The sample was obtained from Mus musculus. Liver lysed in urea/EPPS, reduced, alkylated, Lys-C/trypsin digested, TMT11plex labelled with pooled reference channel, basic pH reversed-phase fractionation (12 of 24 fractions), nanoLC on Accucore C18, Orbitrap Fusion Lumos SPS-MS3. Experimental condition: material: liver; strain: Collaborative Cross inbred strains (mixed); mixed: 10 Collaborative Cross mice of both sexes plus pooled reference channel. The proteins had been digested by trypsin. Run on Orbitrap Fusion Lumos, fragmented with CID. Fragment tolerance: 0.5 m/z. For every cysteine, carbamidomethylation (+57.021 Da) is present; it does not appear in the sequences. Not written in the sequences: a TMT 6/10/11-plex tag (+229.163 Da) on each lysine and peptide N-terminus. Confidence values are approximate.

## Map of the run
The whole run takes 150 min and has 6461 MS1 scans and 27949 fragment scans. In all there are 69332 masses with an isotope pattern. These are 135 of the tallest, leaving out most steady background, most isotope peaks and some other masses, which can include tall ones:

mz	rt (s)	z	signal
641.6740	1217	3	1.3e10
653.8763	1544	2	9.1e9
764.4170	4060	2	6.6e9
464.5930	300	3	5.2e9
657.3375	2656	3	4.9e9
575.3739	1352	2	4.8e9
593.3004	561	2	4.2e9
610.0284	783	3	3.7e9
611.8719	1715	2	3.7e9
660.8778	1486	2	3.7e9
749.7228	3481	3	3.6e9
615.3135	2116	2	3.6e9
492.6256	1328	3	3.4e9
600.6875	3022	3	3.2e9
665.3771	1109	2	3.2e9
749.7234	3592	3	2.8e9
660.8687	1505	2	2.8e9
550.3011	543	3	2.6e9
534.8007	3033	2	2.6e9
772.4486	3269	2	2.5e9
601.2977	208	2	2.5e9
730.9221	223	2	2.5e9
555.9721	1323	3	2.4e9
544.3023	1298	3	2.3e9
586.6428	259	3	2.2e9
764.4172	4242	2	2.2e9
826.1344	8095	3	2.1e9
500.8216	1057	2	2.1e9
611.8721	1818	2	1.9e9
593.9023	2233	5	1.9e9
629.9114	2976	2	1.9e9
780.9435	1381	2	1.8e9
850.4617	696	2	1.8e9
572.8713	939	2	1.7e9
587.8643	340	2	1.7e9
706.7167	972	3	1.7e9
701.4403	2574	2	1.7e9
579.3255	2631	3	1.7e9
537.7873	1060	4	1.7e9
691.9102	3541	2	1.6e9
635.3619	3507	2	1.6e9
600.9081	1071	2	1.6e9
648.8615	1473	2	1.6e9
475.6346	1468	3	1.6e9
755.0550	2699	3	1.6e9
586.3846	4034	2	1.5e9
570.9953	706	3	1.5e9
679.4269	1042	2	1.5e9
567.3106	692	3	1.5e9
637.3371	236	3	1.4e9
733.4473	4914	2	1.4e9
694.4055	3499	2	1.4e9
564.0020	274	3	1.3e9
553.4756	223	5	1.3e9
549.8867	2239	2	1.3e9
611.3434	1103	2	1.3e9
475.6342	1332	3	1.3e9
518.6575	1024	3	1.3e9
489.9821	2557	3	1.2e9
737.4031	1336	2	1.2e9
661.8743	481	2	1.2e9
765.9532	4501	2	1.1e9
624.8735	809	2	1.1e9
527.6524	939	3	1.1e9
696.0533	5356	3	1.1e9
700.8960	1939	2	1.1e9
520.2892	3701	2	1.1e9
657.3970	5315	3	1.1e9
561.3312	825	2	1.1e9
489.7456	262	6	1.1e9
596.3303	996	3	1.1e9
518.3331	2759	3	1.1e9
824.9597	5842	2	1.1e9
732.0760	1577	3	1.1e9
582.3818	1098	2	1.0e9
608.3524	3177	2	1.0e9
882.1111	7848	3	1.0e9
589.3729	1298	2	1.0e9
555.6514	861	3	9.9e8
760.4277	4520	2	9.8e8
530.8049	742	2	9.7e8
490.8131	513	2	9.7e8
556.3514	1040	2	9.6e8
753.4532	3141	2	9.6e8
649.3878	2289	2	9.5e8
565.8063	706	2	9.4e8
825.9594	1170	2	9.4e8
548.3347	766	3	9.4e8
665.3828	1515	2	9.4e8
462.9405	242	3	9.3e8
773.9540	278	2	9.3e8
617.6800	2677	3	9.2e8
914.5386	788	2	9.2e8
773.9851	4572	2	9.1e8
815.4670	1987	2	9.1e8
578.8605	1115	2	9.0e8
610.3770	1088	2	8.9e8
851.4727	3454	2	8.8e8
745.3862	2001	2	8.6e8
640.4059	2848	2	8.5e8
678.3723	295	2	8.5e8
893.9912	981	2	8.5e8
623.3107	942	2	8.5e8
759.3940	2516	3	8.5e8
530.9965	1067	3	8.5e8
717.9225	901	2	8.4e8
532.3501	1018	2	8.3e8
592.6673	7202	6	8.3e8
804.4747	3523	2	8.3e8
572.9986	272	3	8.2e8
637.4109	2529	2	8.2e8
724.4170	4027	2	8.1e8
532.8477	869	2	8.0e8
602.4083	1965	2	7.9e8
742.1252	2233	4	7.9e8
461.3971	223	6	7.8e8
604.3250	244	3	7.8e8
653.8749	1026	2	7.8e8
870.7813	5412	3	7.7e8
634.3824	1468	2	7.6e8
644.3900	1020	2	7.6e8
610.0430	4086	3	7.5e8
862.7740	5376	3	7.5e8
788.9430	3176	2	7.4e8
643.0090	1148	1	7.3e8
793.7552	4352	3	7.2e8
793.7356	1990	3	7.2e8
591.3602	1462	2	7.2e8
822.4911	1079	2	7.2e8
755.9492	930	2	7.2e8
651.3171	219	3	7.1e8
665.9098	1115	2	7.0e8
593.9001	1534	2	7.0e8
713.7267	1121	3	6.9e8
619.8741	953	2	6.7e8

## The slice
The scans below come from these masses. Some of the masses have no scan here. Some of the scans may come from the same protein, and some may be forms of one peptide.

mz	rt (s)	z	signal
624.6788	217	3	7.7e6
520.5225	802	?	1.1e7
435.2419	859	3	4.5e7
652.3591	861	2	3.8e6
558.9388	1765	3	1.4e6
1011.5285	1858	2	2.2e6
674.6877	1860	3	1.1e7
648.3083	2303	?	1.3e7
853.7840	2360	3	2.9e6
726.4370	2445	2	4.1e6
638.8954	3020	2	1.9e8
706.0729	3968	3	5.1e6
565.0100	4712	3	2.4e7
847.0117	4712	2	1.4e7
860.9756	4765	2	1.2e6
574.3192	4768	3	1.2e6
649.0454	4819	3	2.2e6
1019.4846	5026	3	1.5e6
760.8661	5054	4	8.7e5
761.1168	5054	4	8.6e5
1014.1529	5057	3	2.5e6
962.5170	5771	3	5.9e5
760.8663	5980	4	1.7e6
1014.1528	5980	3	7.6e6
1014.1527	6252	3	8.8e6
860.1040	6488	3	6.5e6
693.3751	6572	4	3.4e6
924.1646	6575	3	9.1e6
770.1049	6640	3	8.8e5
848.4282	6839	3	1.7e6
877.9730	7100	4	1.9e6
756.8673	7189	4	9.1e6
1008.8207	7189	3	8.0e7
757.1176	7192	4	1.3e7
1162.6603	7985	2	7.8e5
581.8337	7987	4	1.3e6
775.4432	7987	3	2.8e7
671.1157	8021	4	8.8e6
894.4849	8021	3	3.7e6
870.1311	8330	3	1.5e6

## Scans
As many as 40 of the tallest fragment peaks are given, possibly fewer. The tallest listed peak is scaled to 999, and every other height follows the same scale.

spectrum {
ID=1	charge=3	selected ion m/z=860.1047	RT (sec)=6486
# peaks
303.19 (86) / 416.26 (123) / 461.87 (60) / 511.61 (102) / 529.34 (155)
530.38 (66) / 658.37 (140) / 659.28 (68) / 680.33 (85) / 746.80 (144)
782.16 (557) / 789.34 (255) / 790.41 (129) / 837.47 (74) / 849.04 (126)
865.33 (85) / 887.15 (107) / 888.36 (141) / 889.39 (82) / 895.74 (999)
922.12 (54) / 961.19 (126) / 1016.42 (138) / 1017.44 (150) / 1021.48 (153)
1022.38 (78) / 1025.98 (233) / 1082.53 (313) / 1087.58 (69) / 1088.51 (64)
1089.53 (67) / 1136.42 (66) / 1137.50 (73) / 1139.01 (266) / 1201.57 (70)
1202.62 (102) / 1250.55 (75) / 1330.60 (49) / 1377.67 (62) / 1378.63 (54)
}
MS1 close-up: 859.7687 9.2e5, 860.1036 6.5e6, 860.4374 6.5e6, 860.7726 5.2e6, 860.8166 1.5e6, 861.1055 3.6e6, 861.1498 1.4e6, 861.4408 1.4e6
Candidate peptides:
1) GDMFGQGVDLQNAQVMELLQR (confident, 99%)
From: Signal transducer and activator of transcription (Stat2, Q3UDU1)
Assigned peaks: 895.74 b15^2; 782.16 b13^2; 1139.01 b19^2; 789.34 y6; 1025.98 b17^2; 529.34 y4; 1021.48 b8; 746.80 b12^2; 888.36 y7; 658.37 y5; 1016.42 y8 or b17-H2O^2; 790.41 y6 13C; 961.19 b16^2; 416.26 y3; 1202.62 b20^2; 303.19 y2; 680.33 b4; 865.33 b6; 889.39 y7 13C; 1022.38 b8 13C; 1137.50 y20-H2O^2; 1201.57 y10; 1087.58 y9; 659.28 y5 13C; 1089.53 y19^2; 1136.42 b9; 530.38 y4 13C; 1377.67 b11; 461.87 b7^2; 1378.63 b11 13C

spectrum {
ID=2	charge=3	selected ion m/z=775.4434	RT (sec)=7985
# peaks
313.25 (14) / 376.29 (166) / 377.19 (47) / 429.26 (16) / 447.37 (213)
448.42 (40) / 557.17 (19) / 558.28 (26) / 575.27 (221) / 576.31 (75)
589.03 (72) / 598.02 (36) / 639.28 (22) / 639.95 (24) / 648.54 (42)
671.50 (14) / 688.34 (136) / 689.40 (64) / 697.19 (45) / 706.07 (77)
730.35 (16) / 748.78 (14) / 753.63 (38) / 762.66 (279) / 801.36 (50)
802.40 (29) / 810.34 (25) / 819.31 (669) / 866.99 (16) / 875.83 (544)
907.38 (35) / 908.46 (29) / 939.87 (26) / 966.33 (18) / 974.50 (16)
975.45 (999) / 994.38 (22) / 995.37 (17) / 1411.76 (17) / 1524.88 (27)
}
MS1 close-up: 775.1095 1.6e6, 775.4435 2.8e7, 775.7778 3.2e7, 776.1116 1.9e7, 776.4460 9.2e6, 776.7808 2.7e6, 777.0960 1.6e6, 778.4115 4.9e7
Candidate peptides:
1) FNSESLSSLTDILIQAK (confident, 99%)
From: Steroid 17-alpha-hydroxylase/17,20 lyase (Cyp17a1, P27786)
Assigned peaks: 975.45 b16^2; 819.31 b13^2; 875.83 b14^2; 762.66 b12^2; 575.27 y3; 447.37 y2; 376.29 y1; 688.34 y4; 706.07 b11^2; 576.31 y3 13C; 689.40 y4 13C; 801.36 y5; 377.19 b1; 648.54 b10^2; 448.42 y2 13C; 598.02 b9^2; 907.38 b6; 802.40 y5 13C; 558.28 y3-NH3; 639.28 b10-H2O^2; 994.38 b7; 995.37 b7 13C; 429.26 y2-H2O

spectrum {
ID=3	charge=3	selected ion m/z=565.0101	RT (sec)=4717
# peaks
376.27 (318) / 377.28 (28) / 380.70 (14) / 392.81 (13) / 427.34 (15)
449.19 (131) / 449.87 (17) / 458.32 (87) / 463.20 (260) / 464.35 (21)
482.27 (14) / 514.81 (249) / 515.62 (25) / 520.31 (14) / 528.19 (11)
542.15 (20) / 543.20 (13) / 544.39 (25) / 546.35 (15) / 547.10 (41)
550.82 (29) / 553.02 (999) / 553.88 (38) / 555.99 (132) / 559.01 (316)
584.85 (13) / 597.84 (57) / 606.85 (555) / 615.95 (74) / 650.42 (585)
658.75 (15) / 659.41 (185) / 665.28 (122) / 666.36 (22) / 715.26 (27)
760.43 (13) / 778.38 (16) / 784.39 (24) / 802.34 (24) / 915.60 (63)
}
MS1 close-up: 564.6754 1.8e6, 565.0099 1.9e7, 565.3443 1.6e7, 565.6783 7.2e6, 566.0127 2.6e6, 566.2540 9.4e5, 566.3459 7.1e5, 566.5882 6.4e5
Candidate peptides:
1) TDGLVSLLTTSK (confident, 99%)
From: Galactokinase (Galk1, Q9R0N0)
Assigned peaks: 650.42 b11-H2O^2; 606.85 b10-H2O^2; 376.27 y1; 559.01 precursor-H2O^3; 463.20 y2; 514.81 b8^2; 659.41 b11^2; 449.19 b7-H2O^2; 665.28 y4; 458.32 b7^2; 915.60 b7; 377.28 y1 13C; 715.26 b5; 802.34 b6; 784.39 b6-H2O; 666.36 y4 13C; 464.35 y2 13C

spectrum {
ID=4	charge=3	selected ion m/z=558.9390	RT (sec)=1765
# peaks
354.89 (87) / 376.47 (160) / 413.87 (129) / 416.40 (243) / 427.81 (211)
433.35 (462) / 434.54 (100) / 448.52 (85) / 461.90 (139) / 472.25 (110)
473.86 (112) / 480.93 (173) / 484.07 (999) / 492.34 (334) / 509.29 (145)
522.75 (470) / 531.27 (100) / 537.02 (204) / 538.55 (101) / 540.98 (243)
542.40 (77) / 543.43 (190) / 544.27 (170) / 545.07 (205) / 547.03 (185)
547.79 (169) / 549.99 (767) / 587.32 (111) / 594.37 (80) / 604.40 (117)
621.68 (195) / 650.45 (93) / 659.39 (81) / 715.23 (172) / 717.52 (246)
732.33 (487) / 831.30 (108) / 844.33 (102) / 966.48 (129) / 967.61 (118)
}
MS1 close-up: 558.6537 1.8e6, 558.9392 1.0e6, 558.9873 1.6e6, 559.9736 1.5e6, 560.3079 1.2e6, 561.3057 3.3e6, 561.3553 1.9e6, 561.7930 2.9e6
Candidate peptides:
1) MEEIVEGCTGALH (possible, 60%)
From: Junction plakoglobin (Jup, Q02257) (or a close relative), if the peptide is right
Assigned peaks: 732.33 b4; 480.93 b6^2; 715.23 y7; 509.29 b7^2; 472.25 y9^2 or b2-H2O; 831.30 b5; 844.33 y8; 659.39 b10-H2O^2

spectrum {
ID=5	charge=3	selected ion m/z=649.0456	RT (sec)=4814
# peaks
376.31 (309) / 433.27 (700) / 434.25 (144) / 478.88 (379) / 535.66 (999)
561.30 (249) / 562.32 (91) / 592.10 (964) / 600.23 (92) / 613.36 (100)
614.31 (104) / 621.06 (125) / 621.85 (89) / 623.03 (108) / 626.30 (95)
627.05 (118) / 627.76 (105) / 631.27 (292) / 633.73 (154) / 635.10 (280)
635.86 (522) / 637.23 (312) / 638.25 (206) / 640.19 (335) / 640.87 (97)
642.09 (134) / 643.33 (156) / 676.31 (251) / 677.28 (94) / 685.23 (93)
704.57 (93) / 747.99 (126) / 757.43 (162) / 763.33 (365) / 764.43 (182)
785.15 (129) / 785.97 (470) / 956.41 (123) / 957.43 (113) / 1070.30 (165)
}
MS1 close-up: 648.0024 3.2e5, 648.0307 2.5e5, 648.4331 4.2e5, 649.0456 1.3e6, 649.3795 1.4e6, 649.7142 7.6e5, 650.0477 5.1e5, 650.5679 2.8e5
Candidate peptides:
1) PQMVTLGLLSDQGK (confident, 99%)
From: Steroid 17-alpha-hydroxylase/17,20 lyase (Cyp17a1, P27786)
Assigned peaks: 535.66 b8^2; 592.10 b9^2; 433.27 y2; 635.86 b10^2; 478.88 b7^2; 763.33 y5; 376.31 y1; 631.27 y10^2; 676.31 y4; 561.30 y3; 764.43 y5 13C; 643.33 precursor-H2O^3; 434.25 y2 13C; 747.99 b12-H2O^2; 956.41 b7; 626.30 b10-H2O^2; 677.28 y4 13C; 685.23 b4; 562.32 y3 13C

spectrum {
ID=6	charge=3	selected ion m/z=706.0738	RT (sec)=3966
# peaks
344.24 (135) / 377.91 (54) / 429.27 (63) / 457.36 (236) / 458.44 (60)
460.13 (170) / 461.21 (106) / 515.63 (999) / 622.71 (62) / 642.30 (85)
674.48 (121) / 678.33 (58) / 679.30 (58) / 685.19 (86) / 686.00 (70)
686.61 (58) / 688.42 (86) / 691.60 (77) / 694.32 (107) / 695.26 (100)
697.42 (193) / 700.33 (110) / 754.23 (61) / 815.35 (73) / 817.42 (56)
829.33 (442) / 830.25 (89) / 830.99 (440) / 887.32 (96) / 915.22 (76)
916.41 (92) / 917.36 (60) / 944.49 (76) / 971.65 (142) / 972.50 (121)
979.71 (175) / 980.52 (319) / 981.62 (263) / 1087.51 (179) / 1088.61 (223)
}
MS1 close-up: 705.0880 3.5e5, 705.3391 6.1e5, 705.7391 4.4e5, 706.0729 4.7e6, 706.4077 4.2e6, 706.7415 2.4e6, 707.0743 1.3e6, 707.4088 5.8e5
Candidate peptides:
1) NLPMSVTDIVKPGMR (confident, 99%)
From: DnaJ homolog subfamily B member 4 (Dnajb4, Q9D832)
Assigned peaks: 515.63 y7^2; 829.33 b11^2; 457.36 b2; 1087.51 b8; 460.13 y4; 971.65 b14^2; 344.24 b1; 700.33 precursor-H2O^3; 887.32 y14^2; 916.41 y6; 685.19 b4; 429.27 a2; 754.23 b5-H2O; 917.36 y6 13C; 458.44 b2 13C; 817.42 y5

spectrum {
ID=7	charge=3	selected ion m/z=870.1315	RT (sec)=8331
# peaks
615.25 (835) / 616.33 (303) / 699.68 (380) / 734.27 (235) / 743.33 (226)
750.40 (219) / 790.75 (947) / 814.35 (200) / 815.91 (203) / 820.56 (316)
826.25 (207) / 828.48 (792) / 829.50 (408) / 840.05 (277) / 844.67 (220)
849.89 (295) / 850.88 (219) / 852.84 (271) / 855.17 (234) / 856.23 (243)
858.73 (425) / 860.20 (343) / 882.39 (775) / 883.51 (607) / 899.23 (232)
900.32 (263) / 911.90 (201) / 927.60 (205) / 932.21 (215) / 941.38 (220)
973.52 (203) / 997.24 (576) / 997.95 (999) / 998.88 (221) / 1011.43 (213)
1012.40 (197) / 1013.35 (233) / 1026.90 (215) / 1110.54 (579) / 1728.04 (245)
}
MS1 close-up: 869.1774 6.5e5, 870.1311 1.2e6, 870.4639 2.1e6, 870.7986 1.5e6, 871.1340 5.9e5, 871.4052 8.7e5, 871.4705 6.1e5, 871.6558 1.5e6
Candidate peptides:
1) LQFPLPSAQWSLEPGIPQWAN (probable, 90%)
From: Galactokinase (Galk1, Q9R0N0)
Assigned peaks: 997.95 b16^2; 790.75 b12-H2O^2; 615.25 y5; 828.48 b5; 882.39 y8; 1110.54 b18^2; 829.50 b5 13C; 699.68 b10^2; 616.33 y5 13C; 855.17 b13-H2O^2; 743.33 b11^2; 941.38 b15^2; 932.21 b15-H2O^2; 1011.43 y9

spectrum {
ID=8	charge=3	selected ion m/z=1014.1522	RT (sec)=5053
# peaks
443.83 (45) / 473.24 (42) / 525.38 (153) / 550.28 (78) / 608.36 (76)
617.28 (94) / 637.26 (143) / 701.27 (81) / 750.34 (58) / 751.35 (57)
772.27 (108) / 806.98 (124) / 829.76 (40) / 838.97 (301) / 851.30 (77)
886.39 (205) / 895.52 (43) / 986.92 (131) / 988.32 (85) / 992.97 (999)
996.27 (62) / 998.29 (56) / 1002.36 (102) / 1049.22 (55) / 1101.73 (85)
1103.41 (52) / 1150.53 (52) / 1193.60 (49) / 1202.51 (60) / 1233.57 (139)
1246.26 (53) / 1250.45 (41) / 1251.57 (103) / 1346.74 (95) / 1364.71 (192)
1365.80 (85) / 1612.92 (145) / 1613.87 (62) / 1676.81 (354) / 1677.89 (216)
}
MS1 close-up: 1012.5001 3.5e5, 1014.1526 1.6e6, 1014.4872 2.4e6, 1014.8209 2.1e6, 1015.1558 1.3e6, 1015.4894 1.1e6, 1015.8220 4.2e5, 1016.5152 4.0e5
Candidate peptides:
1) ENPMANYTTIPTEVM[+15.9949]DHTISPFMR (confident, 99%)
From: a variant or close relative of Sulfotransferase 1A1 (Sult1a1, P52840)
Assigned peaks: 1676.81 y14; 838.97 y14^2; 1677.89 y14 13C; 886.39 b6; 1364.71 b10; 525.38 b7^2; 637.26 y5; 1233.57 b9-H2O or y10-NH3; 772.27 b5; 1251.57 b9; 1346.74 b10-H2O; 988.32 y8; 1365.80 b10 13C; 701.27 b4; 550.28 y4; 851.30 y7; 996.27 y17^2; 1202.51 b19^2; 750.34 y6; 1049.22 b7; 1246.26 b20^2; 1103.41 y9; 1150.53 b8; 1193.60 b19-H2O^2; 443.83 b6^2; 895.52 y15^2; 473.24 b2; 1250.45 y10; 829.76 y14-H2O^2

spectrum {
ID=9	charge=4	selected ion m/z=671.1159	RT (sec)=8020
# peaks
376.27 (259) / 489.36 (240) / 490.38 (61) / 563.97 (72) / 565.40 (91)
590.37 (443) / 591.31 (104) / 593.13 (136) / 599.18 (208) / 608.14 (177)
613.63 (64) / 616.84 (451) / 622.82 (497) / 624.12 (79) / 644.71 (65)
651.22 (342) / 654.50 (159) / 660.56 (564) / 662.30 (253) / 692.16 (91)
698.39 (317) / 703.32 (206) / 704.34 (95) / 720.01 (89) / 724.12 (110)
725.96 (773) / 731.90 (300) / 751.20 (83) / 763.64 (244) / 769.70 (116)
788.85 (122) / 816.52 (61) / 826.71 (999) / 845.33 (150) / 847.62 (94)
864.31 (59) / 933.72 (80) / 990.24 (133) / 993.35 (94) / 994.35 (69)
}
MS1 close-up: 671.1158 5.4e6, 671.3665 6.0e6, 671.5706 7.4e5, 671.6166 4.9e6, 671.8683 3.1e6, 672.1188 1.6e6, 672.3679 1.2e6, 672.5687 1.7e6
Candidate peptides:
1) YNEDLELEDAIHTAILTLK + a sodium ion in place of a proton (+21.982 Da) (site open) (probable, 90%)
From: Proteasome subunit alpha type-2 (Psma2, P49722)
Assigned peaks: 725.96 y17^3; 590.37 y3; 376.27 y1; 489.36 y2; 703.32 y4; 845.33 y13^2; 990.24 b15^2; 788.85 y12^2; 724.12 y11^2; 591.31 y3 13C; 704.34 y4 13C; 993.35 b6; 847.62 b12^2; 751.20 b4; 933.72 b14^2; 994.35 b6 13C; 644.71 y15^3; 816.52 y5; 490.38 y2 13C; 864.31 b5

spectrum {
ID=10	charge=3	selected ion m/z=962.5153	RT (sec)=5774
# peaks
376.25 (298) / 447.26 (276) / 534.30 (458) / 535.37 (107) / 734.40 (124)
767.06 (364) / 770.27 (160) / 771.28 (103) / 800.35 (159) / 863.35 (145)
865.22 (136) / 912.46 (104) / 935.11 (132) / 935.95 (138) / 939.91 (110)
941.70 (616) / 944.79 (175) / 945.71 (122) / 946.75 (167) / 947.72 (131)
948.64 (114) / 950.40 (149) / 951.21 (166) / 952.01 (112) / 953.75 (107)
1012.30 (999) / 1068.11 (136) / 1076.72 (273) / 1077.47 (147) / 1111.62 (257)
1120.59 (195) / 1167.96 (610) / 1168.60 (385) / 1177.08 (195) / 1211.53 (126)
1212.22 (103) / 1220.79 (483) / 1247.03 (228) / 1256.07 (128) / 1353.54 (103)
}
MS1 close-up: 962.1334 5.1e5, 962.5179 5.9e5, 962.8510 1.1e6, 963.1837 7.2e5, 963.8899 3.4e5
Candidate peptides:
1) VEAIQSGNNYAYLEQLESLSAK (probable, 90%)
From: Lysine-specific demethylase 5A (Kdm5a, Q3UXZ9)
Assigned peaks: 1012.30 b16^2; 534.30 y3; 376.25 y1; 447.26 y2; 1076.72 b17^2; 1177.08 b19^2; 770.27 b12^2 or b5; 863.35 y6 or y13-H2O^2; 1256.07 b21^2; 734.40 y5; 535.37 y3 13C

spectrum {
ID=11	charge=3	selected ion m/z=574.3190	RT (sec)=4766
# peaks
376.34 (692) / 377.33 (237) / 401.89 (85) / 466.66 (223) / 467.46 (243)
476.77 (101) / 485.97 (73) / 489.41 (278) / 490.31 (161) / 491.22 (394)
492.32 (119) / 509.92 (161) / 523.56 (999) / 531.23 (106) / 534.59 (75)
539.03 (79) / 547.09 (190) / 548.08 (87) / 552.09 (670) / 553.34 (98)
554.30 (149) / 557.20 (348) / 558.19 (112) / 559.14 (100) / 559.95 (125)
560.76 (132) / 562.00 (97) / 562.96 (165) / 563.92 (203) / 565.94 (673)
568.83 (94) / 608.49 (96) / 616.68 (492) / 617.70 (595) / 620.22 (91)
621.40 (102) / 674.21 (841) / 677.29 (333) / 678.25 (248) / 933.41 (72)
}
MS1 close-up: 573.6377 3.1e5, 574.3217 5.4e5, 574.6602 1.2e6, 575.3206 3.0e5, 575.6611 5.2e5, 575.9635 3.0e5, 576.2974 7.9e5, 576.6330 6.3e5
Candidate peptides:
1) VYYVSEMMLK (probable, 90%)
From: 60S ribosome subunit biogenesis protein NIP7 homolog (Nip7, Q9CXK8)
Assigned peaks: 376.34 y1; 616.68 b8^2; 489.41 y2; 377.33 y1 13C; 476.77 b6-H2O^2; 620.22 y3; 485.97 b6^2

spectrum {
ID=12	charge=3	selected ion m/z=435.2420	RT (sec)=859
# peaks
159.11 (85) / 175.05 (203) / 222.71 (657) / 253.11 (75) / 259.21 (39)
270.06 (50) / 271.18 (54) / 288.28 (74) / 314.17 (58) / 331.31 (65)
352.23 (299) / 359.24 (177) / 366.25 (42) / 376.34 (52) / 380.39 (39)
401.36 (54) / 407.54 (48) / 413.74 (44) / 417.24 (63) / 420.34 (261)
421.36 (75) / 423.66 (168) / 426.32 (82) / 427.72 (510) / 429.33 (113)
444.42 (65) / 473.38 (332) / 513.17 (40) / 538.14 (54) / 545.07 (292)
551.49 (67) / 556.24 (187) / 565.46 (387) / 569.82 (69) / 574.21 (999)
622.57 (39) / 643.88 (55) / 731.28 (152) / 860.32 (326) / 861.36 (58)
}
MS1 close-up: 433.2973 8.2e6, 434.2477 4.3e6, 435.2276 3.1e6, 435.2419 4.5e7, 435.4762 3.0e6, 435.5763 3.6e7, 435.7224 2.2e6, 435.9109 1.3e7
Candidate peptides:
1) EWWELRR (confident, 99%)
From: Sulfotransferase 1A1 (Sult1a1, P52840)
Assigned peaks: 222.71 y3^2; 565.46 b6^2; 473.38 y6^2; 860.32 b4; 545.07 b2; 175.05 y1; 556.24 b6-H2O^2 or y4-NH3; 359.24 b1; 731.28 b3; 429.33 precursor-H2O^3; 159.11 imm. W; 426.32 y3-H2O; 444.42 y3; 861.36 b4 13C; 314.17 y2-NH3; 380.39 y5^2

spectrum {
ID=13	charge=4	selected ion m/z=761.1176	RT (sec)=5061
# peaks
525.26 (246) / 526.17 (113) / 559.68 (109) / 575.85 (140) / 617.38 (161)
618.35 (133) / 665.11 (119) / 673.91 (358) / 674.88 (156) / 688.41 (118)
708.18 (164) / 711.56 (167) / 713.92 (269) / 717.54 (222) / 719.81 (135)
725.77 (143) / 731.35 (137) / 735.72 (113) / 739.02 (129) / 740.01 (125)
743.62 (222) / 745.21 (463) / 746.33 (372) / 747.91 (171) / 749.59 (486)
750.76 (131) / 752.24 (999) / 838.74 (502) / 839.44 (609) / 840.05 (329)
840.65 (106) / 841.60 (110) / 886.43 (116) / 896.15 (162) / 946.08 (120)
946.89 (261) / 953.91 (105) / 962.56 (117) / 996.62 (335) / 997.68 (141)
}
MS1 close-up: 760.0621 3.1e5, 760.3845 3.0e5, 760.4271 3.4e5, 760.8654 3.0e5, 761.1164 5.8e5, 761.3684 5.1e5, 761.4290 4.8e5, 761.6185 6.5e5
Candidate peptides:
1) ENPMANYTTIPTEVM[+15.9949]DHTISPFMR as its M+1 isotope (unlikely, 25%)
2) ENPMANYTTIPTEVMDHTISPFM[+15.9949]R as its M+1 isotope (unlikely, 5%)
Same sequence; the site is what is uncertain.
From: a variant or close relative of Sulfotransferase 1A1 (Sult1a1, P52840), if the peptide is right
Assigned peaks, assuming the first: 838.74 y14^2; 996.62 y17^2; 896.15 b14^2; 946.08 y16^2; 886.43 b6

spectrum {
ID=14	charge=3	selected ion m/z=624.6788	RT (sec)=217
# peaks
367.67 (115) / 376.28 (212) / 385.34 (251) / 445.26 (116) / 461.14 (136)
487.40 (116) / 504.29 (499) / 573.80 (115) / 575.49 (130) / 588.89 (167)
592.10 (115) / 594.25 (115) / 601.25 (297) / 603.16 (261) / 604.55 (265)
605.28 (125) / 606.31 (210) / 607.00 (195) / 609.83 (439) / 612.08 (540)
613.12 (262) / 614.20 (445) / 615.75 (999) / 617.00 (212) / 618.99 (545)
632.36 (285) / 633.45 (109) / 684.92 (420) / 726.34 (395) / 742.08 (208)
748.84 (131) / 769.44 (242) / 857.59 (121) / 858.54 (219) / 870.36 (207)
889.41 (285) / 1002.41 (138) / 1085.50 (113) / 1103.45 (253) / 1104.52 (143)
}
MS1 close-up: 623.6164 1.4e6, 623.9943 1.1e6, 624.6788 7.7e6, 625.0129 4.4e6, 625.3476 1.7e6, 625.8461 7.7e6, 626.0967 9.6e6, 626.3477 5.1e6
Candidate peptides:
1) CAPPAYLTHQQK (confident, 99%)
From: NADH dehydrogenase [ubiquinone] 1 beta subcomplex subunit 9 (Ndufb9, Q9CQJ8)
Assigned peaks: 618.99 precursor-H2O^3; 612.08 b9-H2O^2; 504.29 y2; 609.83 y8^2; 684.92 b10^2; 726.34 b5; 632.36 y3; 889.41 b6; 1103.45 b8; 385.34 y4^2; 769.44 y4; 376.28 y1; 742.08 y11^2; 870.36 y5; 1104.52 b8 13C; 1002.41 b7; 461.14 b2; 748.84 b11^2; 445.26 b6^2; 573.80 y7^2; 1085.50 b8-H2O; 633.45 y3 13C

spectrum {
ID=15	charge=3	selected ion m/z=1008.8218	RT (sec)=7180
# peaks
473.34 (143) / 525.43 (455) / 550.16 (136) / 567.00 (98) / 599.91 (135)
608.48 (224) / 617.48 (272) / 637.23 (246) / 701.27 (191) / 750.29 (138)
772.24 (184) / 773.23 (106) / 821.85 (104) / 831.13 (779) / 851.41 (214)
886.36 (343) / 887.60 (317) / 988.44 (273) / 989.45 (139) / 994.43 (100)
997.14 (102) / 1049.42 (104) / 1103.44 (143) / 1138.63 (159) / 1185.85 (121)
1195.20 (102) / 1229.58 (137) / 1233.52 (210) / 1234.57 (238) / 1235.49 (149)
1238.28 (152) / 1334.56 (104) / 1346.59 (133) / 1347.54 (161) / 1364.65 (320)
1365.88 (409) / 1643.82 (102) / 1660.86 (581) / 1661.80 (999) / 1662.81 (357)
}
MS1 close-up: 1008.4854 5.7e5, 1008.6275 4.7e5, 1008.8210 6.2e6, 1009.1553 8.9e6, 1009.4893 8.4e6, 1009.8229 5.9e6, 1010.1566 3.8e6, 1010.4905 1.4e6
Against scan 8, the neutral mass is about 15.99 Da lighter. Shared peaks include that scan's b7^2, b10, y4, y5, y6, y7, y8 and y9. Shifted by that mass, divided by the ion's charge: that scan's b20^2 to 1238.28, y10 to 1234.57, y14 to 1660.86, y14^2 to 831.13.
Candidate peptides:
1) ENPMANYTTIPTEVMDHTISPFMR (confident, 99%)
From: a variant or close relative of Sulfotransferase 1A1 (Sult1a1, P52840)
Assigned peaks: 831.13 y14^2; 1660.86 y14; 525.43 b7^2; 886.36 b6; 1364.65 b10; 988.44 y8; 637.23 y5; 1234.57 y10; 851.41 y7; 1233.52 b9-H2O; 701.27 b4; 772.24 b5; 1347.54 b10-NH3; 1238.28 b20^2; 1235.49 y10 13C; 473.34 b2; 1103.44 y9; 989.45 y8 13C; 750.29 y6; 1229.58 b20-NH3^2 or b20-H2O^2; 550.16 y4; 1346.59 b10-H2O; 773.23 b5 13C; 1049.42 b7; 821.85 y14-H2O^2

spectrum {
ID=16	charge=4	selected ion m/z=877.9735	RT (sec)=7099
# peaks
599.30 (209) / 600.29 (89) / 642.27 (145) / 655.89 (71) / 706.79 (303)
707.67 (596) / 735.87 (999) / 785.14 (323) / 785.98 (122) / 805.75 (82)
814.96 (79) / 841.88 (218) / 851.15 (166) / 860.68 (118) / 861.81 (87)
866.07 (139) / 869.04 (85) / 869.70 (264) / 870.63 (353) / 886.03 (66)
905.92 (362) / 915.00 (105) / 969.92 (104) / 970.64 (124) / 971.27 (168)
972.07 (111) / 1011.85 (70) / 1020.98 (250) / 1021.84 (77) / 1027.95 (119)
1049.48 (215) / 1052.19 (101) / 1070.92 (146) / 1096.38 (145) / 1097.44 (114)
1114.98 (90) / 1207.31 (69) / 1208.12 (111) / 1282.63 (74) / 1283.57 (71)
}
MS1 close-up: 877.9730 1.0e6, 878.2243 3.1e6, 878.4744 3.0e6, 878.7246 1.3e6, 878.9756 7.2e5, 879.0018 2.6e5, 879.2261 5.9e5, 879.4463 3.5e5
Candidate peptides:
1) QLQPASELWSSDGAAGLVGSLQEVTIHEK (confident, 99%)
From: Anaphase-promoting complex subunit 1 (Anapc1, P53995)
Assigned peaks: 735.87 y11^2; 905.92 y15^2; 785.14 y12^2; 706.79 y10^2; 1020.98 b18^2; 1049.48 b19^2; 599.30 b3; 1070.92 y19^2; 642.27 y3; 1096.38 b8; 1097.44 b8 13C; 969.92 y17^2; 600.29 b3 13C; 814.96 b13^2; 1282.63 b9; 1283.57 b9 13C; 1207.31 y21^2

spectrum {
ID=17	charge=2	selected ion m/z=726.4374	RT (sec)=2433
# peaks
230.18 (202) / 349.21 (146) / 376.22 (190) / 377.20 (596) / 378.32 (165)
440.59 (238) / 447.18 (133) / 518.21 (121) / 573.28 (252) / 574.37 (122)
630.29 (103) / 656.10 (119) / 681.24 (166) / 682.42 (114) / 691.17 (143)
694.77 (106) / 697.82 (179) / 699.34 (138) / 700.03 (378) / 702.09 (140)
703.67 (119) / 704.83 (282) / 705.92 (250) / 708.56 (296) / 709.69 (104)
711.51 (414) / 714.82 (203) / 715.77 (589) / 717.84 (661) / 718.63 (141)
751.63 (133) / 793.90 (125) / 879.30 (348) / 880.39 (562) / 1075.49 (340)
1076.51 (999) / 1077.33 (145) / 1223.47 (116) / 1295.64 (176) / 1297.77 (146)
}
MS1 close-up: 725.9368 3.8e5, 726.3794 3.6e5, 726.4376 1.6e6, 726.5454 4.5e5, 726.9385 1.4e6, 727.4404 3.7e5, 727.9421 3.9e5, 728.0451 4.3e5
Candidate peptides:
1) FPVPTYAAK (confident, 99%)
From: Disintegrin and metalloproteinase domain-containing protein 9 (Adam9, Q61072)
Assigned peaks: 1076.51 b8; 717.84 precursor-H2O^2; 377.20 b1; 879.30 y6; 1075.49 y8; 573.28 b3; 376.22 y1; 681.24 y4; 378.32 b1 13C; 349.21 a1; 1077.33 b8 13C; 447.18 y2; 574.37 b3 13C; 518.21 y3

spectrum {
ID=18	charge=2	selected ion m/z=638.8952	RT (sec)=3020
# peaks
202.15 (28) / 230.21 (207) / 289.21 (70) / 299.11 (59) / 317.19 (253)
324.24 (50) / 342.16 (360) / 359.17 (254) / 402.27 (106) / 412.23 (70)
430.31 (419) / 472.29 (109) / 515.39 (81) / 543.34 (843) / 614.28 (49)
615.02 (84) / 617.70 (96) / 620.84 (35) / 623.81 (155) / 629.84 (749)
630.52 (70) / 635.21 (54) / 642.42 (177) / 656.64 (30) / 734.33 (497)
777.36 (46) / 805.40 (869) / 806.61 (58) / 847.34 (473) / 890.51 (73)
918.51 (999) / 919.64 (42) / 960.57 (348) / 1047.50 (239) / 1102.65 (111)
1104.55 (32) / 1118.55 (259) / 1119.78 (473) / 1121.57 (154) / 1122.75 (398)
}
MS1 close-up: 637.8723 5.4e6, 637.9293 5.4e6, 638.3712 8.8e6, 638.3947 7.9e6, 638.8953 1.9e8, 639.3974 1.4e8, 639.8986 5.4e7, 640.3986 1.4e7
Candidate peptides:
1) SLLVYIPSR (confident, 99%)
From: 1,4-alpha-glucan-branching enzyme (Gbe1, Q9D6Y9)
Assigned peaks: 918.51 b6; 805.40 b5; 543.34 b3; 629.84 precursor-H2O^2; 734.33 y6; 847.34 y7; 430.31 b2; 342.16 y3-NH3; 960.57 y8; 359.17 y3; 317.19 b1; 642.42 b4; 1102.65 b8; 472.29 y4; 402.27 a2; 515.39 a3; 890.51 a6; 289.21 a1; 412.23 b2-H2O; 635.21 y5; 919.64 b6 13C

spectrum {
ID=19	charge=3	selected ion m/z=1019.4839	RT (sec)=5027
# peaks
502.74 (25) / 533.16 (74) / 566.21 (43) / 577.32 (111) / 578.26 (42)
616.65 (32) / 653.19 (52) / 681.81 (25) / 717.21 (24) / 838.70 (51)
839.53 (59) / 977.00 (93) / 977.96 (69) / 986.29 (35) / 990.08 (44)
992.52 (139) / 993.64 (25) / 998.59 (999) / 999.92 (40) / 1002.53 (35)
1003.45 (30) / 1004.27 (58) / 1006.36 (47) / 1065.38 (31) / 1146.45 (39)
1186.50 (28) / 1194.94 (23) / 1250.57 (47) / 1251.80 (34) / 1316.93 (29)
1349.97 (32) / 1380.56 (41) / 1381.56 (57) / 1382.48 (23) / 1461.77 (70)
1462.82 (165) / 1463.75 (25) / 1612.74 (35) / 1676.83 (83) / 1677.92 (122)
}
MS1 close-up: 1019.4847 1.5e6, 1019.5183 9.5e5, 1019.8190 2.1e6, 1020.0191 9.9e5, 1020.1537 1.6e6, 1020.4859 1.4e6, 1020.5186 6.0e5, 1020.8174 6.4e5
Relative to scan 8, the neutral mass is about 16.00 Da heavier. Shared peaks include that scan's y14 and y14^2. Shifted by that mass: scan 8's b4 to 717.21, b7 to 1065.38, b10 to 1380.56, y4 to 566.21, y5 to 653.19.
Candidate peptides:
1) ENPM[+15.9949]ANYTTIPTEVMDHTISPFM[+15.9949]R (probable, 90%)
From: a variant or close relative of Sulfotransferase 1A1 (Sult1a1, P52840)
Assigned peaks: 1676.83 y14; 1004.27 y8; 653.19 y5; 838.70 y14^2; 566.21 y4; 1380.56 b10; 1065.38 b7; 502.74 y8^2; 717.21 b4

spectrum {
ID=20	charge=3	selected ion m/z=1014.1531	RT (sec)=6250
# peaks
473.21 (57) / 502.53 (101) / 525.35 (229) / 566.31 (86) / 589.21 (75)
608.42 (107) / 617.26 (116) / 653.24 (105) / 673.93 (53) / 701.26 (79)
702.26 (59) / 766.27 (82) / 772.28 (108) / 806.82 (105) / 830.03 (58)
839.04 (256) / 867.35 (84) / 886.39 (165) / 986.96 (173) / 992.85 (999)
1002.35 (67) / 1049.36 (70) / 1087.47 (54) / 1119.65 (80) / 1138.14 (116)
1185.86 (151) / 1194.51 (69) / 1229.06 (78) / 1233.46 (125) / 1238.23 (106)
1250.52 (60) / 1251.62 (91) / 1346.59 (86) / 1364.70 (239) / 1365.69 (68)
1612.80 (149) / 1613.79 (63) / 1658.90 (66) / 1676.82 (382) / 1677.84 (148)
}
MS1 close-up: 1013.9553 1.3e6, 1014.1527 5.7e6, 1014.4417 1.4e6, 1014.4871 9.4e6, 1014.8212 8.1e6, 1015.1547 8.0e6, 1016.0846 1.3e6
Same precursor as scan 8, but 20 min later. A modification may sit on another residue here, which would move the fragments between the two sites. The peaks in common include scan 8's b6, b7, b7^2, b9, b10, y10, y14 and y14^2.
Candidate peptides:
1) ENPMANYTTIPTEVMDHTISPFM[+15.9949]R (confident, 99%)
From: a variant or close relative of Sulfotransferase 1A1 (Sult1a1, P52840)
Assigned peaks: 1676.82 y14; 839.04 y14^2; 1364.70 b10; 525.35 b7^2; 886.39 b6; 1185.86 b19-H2O^2; 1677.84 y14 13C; 1233.46 y10-NH3 or b9-H2O; 1138.14 b18^2; 772.28 b5; 1238.23 b20^2; 653.24 y5; 1251.62 b9; 566.31 y4; 1346.59 b10-H2O; 867.35 y7; 766.27 y6; 1119.65 y9; 701.26 b4; 1229.06 b20-H2O^2; 1049.36 b7; 1194.51 b19^2; 1365.69 b10 13C; 1658.90 y14-H2O; 1250.52 y10; 830.03 y14-H2O^2; 473.21 b2; 1087.47 b17^2

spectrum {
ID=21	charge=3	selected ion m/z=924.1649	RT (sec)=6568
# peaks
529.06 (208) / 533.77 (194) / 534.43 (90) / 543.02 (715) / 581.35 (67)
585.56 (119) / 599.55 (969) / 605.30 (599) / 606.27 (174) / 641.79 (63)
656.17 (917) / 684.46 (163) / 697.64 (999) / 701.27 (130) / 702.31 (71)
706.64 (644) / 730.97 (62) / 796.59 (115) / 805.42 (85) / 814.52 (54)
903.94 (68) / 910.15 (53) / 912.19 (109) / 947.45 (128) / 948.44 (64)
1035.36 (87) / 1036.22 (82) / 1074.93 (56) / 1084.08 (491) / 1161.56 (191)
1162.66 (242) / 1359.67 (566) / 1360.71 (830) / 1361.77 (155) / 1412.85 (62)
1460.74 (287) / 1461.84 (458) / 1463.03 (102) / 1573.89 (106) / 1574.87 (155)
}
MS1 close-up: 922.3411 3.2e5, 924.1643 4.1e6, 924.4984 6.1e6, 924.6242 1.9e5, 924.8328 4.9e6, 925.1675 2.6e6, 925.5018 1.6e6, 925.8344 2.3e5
Candidate peptides:
1) FLDPTGSHLITPTPSYLPFGAGPR (probable, 90%)
From: Steroid 17-alpha-hydroxylase/17,20 lyase (Cyp17a1, P27786)
Assigned peaks: 599.55 b9^2; 656.17 b10^2; 543.02 b8^2; 706.64 b11^2; 605.30 b3; 1359.67 y13; 1460.74 y14; 533.77 b8-H2O^2; 1161.56 y11; 606.27 b3 13C; 701.27 y7; 947.45 b7; 796.59 b13-H2O^2; 1573.89 y15; 1035.36 y20^2 or b17^2; 805.42 b13^2; 581.35 y11^2; 948.44 b7 13C; 730.97 y14^2; 814.52 y8

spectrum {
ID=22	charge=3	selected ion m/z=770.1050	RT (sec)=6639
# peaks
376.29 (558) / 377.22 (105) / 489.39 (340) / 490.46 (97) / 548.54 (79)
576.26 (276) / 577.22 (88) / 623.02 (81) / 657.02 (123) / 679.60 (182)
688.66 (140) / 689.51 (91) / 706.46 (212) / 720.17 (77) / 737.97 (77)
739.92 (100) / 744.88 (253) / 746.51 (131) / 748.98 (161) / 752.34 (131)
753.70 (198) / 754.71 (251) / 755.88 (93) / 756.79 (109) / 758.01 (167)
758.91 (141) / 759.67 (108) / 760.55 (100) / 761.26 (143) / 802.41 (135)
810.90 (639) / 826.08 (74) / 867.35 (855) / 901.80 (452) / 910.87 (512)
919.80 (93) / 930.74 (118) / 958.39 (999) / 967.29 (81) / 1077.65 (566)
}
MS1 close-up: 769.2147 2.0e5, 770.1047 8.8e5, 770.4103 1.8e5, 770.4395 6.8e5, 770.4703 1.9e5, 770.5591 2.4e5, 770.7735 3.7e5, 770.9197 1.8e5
Candidate peptides:
1) FQNTEAGSPTIMLLSLK (confident, 99%)
From: Helicase-like transcription factor (Hltf, Q6PCN7)
Assigned peaks: 867.35 b14^2; 810.90 b13^2; 376.29 y1; 910.87 b15^2; 489.39 y2; 576.26 y3; 744.88 b12-H2O^2; 753.70 b12^2; 679.60 b11-H2O^2; 688.66 b11^2; 802.41 y5; 490.46 y2 13C; 577.22 y3 13C; 623.02 y9^2 or b10-H2O^2; 967.29 b16^2; 720.17 b4

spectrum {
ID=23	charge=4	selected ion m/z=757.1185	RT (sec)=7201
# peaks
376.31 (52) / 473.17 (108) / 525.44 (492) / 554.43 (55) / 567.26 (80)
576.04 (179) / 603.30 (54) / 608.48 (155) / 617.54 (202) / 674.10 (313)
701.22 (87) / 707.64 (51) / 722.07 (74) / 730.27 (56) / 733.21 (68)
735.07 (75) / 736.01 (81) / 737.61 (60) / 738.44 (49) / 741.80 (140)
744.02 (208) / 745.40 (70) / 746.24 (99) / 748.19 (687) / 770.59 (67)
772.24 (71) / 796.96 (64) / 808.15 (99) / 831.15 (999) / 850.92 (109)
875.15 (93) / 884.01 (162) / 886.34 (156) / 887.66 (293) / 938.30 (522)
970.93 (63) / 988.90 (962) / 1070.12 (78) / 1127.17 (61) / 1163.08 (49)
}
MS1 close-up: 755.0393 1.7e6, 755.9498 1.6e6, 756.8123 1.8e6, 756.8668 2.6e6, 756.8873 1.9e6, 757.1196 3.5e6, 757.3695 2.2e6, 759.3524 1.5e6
Candidate peptides:
1) ENPMANYTTIPTEVMDHTISPFMR as its M+1 isotope (probable, 90%)
From: a variant or close relative of Sulfotransferase 1A1 (Sult1a1, P52840)
Assigned peaks: 831.15 y14^2; 988.90 y17^2; 938.30 y16^2; 525.44 b7^2; 887.66 y15^2; 886.34 b6; 473.17 b2; 701.22 b4; 1070.12 y18^2; 772.24 b5; 733.21 y6-NH3; 1127.17 y19^2; 554.43 y14^3

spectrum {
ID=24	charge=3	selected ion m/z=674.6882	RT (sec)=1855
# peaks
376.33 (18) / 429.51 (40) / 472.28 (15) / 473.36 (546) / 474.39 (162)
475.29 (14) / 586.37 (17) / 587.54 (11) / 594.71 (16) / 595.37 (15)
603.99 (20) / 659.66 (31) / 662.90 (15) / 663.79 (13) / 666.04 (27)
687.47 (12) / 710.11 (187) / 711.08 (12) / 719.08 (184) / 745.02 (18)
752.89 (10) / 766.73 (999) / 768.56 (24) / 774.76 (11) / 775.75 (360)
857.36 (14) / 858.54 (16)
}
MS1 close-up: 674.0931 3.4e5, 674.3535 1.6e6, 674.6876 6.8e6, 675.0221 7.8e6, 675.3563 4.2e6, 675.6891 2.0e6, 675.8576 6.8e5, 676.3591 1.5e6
Candidate peptides:
1) LGSDGAEESMETLPK (confident, 99%)
From: Nucleolar RNA helicase 2 (Ddx21, Q9JIK5)
Assigned peaks: 766.73 b13-H2O^2; 473.36 y2; 775.75 b13^2; 710.11 b12-H2O^2; 719.08 b12^2; 474.39 y2 13C; 768.56 y12^2; 603.99 b10^2

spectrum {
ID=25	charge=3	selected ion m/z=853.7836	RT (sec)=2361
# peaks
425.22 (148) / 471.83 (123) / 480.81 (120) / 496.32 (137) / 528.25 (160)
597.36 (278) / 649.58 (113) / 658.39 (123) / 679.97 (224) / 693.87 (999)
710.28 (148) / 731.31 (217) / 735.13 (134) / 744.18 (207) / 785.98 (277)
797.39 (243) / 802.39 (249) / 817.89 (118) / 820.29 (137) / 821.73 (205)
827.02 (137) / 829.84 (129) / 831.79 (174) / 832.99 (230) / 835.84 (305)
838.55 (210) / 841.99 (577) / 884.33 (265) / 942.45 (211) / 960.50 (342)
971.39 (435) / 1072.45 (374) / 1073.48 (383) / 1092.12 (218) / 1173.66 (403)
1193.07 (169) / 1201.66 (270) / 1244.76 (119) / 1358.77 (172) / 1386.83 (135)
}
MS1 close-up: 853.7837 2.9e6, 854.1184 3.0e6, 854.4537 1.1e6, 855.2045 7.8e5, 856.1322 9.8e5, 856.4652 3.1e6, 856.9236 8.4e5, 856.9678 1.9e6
Candidate peptides:
1) FPEQAGTLQNATTSSSLTAHLR (confident, 99%)
From: Anaphase-promoting complex subunit 1 (Anapc1, P53995)
Assigned peaks: 693.87 b11^2; 841.99 y16-H2O^2; 971.39 y9; 1173.66 y11; 1073.48 b8; 1072.45 y10; 960.50 b7; 597.36 y5; 785.98 b13-H2O^2; 1201.66 b9; 884.33 y8; 802.39 b5; 797.39 y7; 679.97 y13^2; 1092.12 y21^2; 731.31 b4; 942.45 b7-H2O; 838.55 b14^2; 744.18 y14^2 or b12^2; 1358.77 y13; 1193.07 b21^2; 425.22 y3; 710.28 y6; 496.32 y4; 1386.83 b11; 480.81 b7^2; 1244.76 y12

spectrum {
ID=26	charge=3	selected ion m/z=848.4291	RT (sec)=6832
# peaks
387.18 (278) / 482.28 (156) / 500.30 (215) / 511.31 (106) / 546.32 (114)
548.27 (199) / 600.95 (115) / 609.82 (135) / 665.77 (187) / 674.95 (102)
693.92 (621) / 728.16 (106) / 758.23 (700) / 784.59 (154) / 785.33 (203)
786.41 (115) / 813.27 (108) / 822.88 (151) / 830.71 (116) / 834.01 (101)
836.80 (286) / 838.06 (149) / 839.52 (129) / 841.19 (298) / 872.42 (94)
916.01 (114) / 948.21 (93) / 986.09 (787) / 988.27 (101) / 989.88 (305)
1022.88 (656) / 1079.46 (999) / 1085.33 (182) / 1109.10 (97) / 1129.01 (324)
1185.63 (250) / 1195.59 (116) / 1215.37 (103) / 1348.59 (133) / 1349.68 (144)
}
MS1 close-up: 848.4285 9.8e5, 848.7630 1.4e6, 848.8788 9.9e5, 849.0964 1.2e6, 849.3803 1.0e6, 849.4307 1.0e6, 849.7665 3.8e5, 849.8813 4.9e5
Candidate peptides:
1) GESLADSVQTMSCYADVIVLR (probable, 90%)
From: Multifunctional protein CAD (Cad, B2RQC6)
Assigned peaks: 1079.46 b18^2; 1022.88 b17^2; 1129.01 y20^2 or b19^2; 387.18 y3; 500.30 y4; 785.33 y7; 665.77 b11-H2O^2; 482.28 y4-H2O; 1348.59 b11; 1195.59 y10; 786.41 y7 13C; 674.95 b11^2; 988.27 b8

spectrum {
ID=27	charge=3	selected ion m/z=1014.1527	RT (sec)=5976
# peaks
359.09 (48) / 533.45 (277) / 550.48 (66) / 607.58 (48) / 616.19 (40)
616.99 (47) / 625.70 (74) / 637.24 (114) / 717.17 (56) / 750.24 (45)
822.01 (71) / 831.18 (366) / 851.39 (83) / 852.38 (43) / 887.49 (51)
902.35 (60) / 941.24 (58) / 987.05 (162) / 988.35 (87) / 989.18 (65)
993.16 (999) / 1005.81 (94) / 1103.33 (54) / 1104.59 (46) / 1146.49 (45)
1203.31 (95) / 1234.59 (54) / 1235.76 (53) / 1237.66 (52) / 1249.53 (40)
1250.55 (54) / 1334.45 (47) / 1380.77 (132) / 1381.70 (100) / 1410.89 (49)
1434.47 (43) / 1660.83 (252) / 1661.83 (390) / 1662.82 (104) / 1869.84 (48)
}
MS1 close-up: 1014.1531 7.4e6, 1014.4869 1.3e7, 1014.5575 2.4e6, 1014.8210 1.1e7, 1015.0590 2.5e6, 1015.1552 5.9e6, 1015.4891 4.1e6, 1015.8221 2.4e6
Same precursor as scan 8, but 15 min later. A modification may sit on another residue here, which would move the fragments between the two sites. Shared peaks include scan 8's y5, y6, y7, y8 and y9.
Candidate peptides:
1) ENPM[+15.9949]ANYTTIPTEVMDHTISPFMR (confident, 99%)
From: a variant or close relative of Sulfotransferase 1A1 (Sult1a1, P52840)
Assigned peaks: 831.18 y14^2; 533.45 b7^2; 1660.83 y14; 1380.77 b10; 637.24 y5; 1381.70 b10 13C; 988.35 y8; 851.39 y7; 625.70 y16^3; 822.01 y14-H2O^2; 989.18 y8 13C; 902.35 b6; 717.17 b4; 1250.55 b9-NH3; 1234.59 y10; 1103.33 y9; 1235.76 y10 13C; 887.49 y15^2; 359.09 b1; 750.24 y6; 1146.49 b18^2; 852.38 y7 13C; 1249.53 b9-H2O

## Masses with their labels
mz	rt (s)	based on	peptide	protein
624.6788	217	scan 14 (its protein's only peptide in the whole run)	CAPPAYLTHQQK	Ndufb9 (rests on one peptide)
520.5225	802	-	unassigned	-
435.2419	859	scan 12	EWWELRR	Sult1a1
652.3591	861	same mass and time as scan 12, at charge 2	EWWELRR	Sult1a1
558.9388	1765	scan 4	MEEIVEGCTGALH (uncertain)	Jup (or a close relative), if the peptide is right
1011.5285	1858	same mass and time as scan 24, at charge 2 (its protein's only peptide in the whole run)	LGSDGAEESMETLPK	Ddx21 (rests on one peptide)
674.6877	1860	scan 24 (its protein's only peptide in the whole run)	LGSDGAEESMETLPK	Ddx21 (rests on one peptide)
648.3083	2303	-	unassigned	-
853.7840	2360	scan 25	FPEQAGTLQNATTSSSLTAHLR	Anapc1
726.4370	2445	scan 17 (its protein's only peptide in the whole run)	FPVPTYAAK	Adam9 (rests on one peptide)
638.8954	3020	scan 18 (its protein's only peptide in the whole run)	SLLVYIPSR	Gbe1 (rests on one peptide)
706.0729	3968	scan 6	NLPMSVTDIVKPGMR	Dnajb4
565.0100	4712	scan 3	TDGLVSLLTTSK	Galk1
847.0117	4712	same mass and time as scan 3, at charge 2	TDGLVSLLTTSK	Galk1
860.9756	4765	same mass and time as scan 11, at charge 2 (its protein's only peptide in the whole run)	VYYVSEMMLK	Nip7 (rests on one peptide)
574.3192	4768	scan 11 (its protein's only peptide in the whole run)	VYYVSEMMLK	Nip7 (rests on one peptide)
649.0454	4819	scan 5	PQMVTLGLLSDQGK	Cyp17a1
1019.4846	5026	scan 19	ENPM[+15.9949]ANYTTIPTEVMDHTISPFM[+15.9949]R	a variant or close relative of Sult1a1
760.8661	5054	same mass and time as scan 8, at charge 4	ENPMANYTTIPTEVM[+15.9949]DHTISPFMR	a variant or close relative of Sult1a1
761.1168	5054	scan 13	ENPMANYTTIPTEVM[+15.9949]DHTISPFMR as its M+1 isotope (only a guess)	a variant or close relative of Sult1a1, if the peptide is right
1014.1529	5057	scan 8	ENPMANYTTIPTEVM[+15.9949]DHTISPFMR	a variant or close relative of Sult1a1
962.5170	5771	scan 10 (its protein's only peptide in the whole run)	VEAIQSGNNYAYLEQLESLSAK	Kdm5a (rests on one peptide)
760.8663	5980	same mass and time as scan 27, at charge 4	ENPM[+15.9949]ANYTTIPTEVMDHTISPFMR	a variant or close relative of Sult1a1
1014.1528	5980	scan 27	ENPM[+15.9949]ANYTTIPTEVMDHTISPFMR	a variant or close relative of Sult1a1
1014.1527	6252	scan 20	ENPMANYTTIPTEVMDHTISPFM[+15.9949]R	a variant or close relative of Sult1a1
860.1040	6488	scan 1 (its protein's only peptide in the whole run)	GDMFGQGVDLQNAQVMELLQR	Stat2 (rests on one peptide)
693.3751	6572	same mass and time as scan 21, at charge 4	FLDPTGSHLITPTPSYLPFGAGPR	Cyp17a1
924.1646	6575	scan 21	FLDPTGSHLITPTPSYLPFGAGPR	Cyp17a1
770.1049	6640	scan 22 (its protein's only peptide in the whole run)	FQNTEAGSPTIMLLSLK	Hltf (rests on one peptide)
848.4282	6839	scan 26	GESLADSVQTMSCYADVIVLR	Cad
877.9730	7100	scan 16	QLQPASELWSSDGAAGLVGSLQEVTIHEK	Anapc1
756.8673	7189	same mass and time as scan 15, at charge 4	ENPMANYTTIPTEVMDHTISPFMR	a variant or close relative of Sult1a1
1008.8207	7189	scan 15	ENPMANYTTIPTEVMDHTISPFMR	a variant or close relative of Sult1a1
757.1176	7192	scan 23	ENPMANYTTIPTEVMDHTISPFMR as its M+1 isotope	a variant or close relative of Sult1a1
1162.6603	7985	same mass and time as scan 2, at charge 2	FNSESLSSLTDILIQAK	Cyp17a1
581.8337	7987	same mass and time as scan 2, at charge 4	FNSESLSSLTDILIQAK	Cyp17a1
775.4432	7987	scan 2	FNSESLSSLTDILIQAK	Cyp17a1
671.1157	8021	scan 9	YNEDLELEDAIHTAILTLK + a sodium ion in place of a proton (+21.982 Da) (site open)	Psma2
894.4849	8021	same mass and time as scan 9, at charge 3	YNEDLELEDAIHTAILTLK with a sodium ion in place of a proton (+21.982 Da) (unlocalised)	Psma2
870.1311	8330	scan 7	LQFPLPSAQWSLEPGIPQWAN	Galk1

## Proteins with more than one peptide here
- Scans 2, 5 and 21: 3 peptides of Steroid 17-alpha-hydroxylase/17,20 lyase (Cyp17a1, P27786). These scans cover residues 97-110, 253-269 and 416-439 of its 507 residues.
- Scans 3 and 7: 2 peptides of Galactokinase (Galk1, Q9R0N0). These scans cover residues 69-80 and 88-108 of its 392 residues.
- Scans 8, 12, 15, 19, 20, 23 and 27: 2 peptides of Sulfotransferase 1A1 (Sult1a1, P52840) or of its close relatives. Scan 13 may belong here too.
- Scans 16 and 25: 2 peptides of Anaphase-promoting complex subunit 1 (Anapc1, P53995). These scans cover residues 41-69 and 285-306 of its 1944 residues.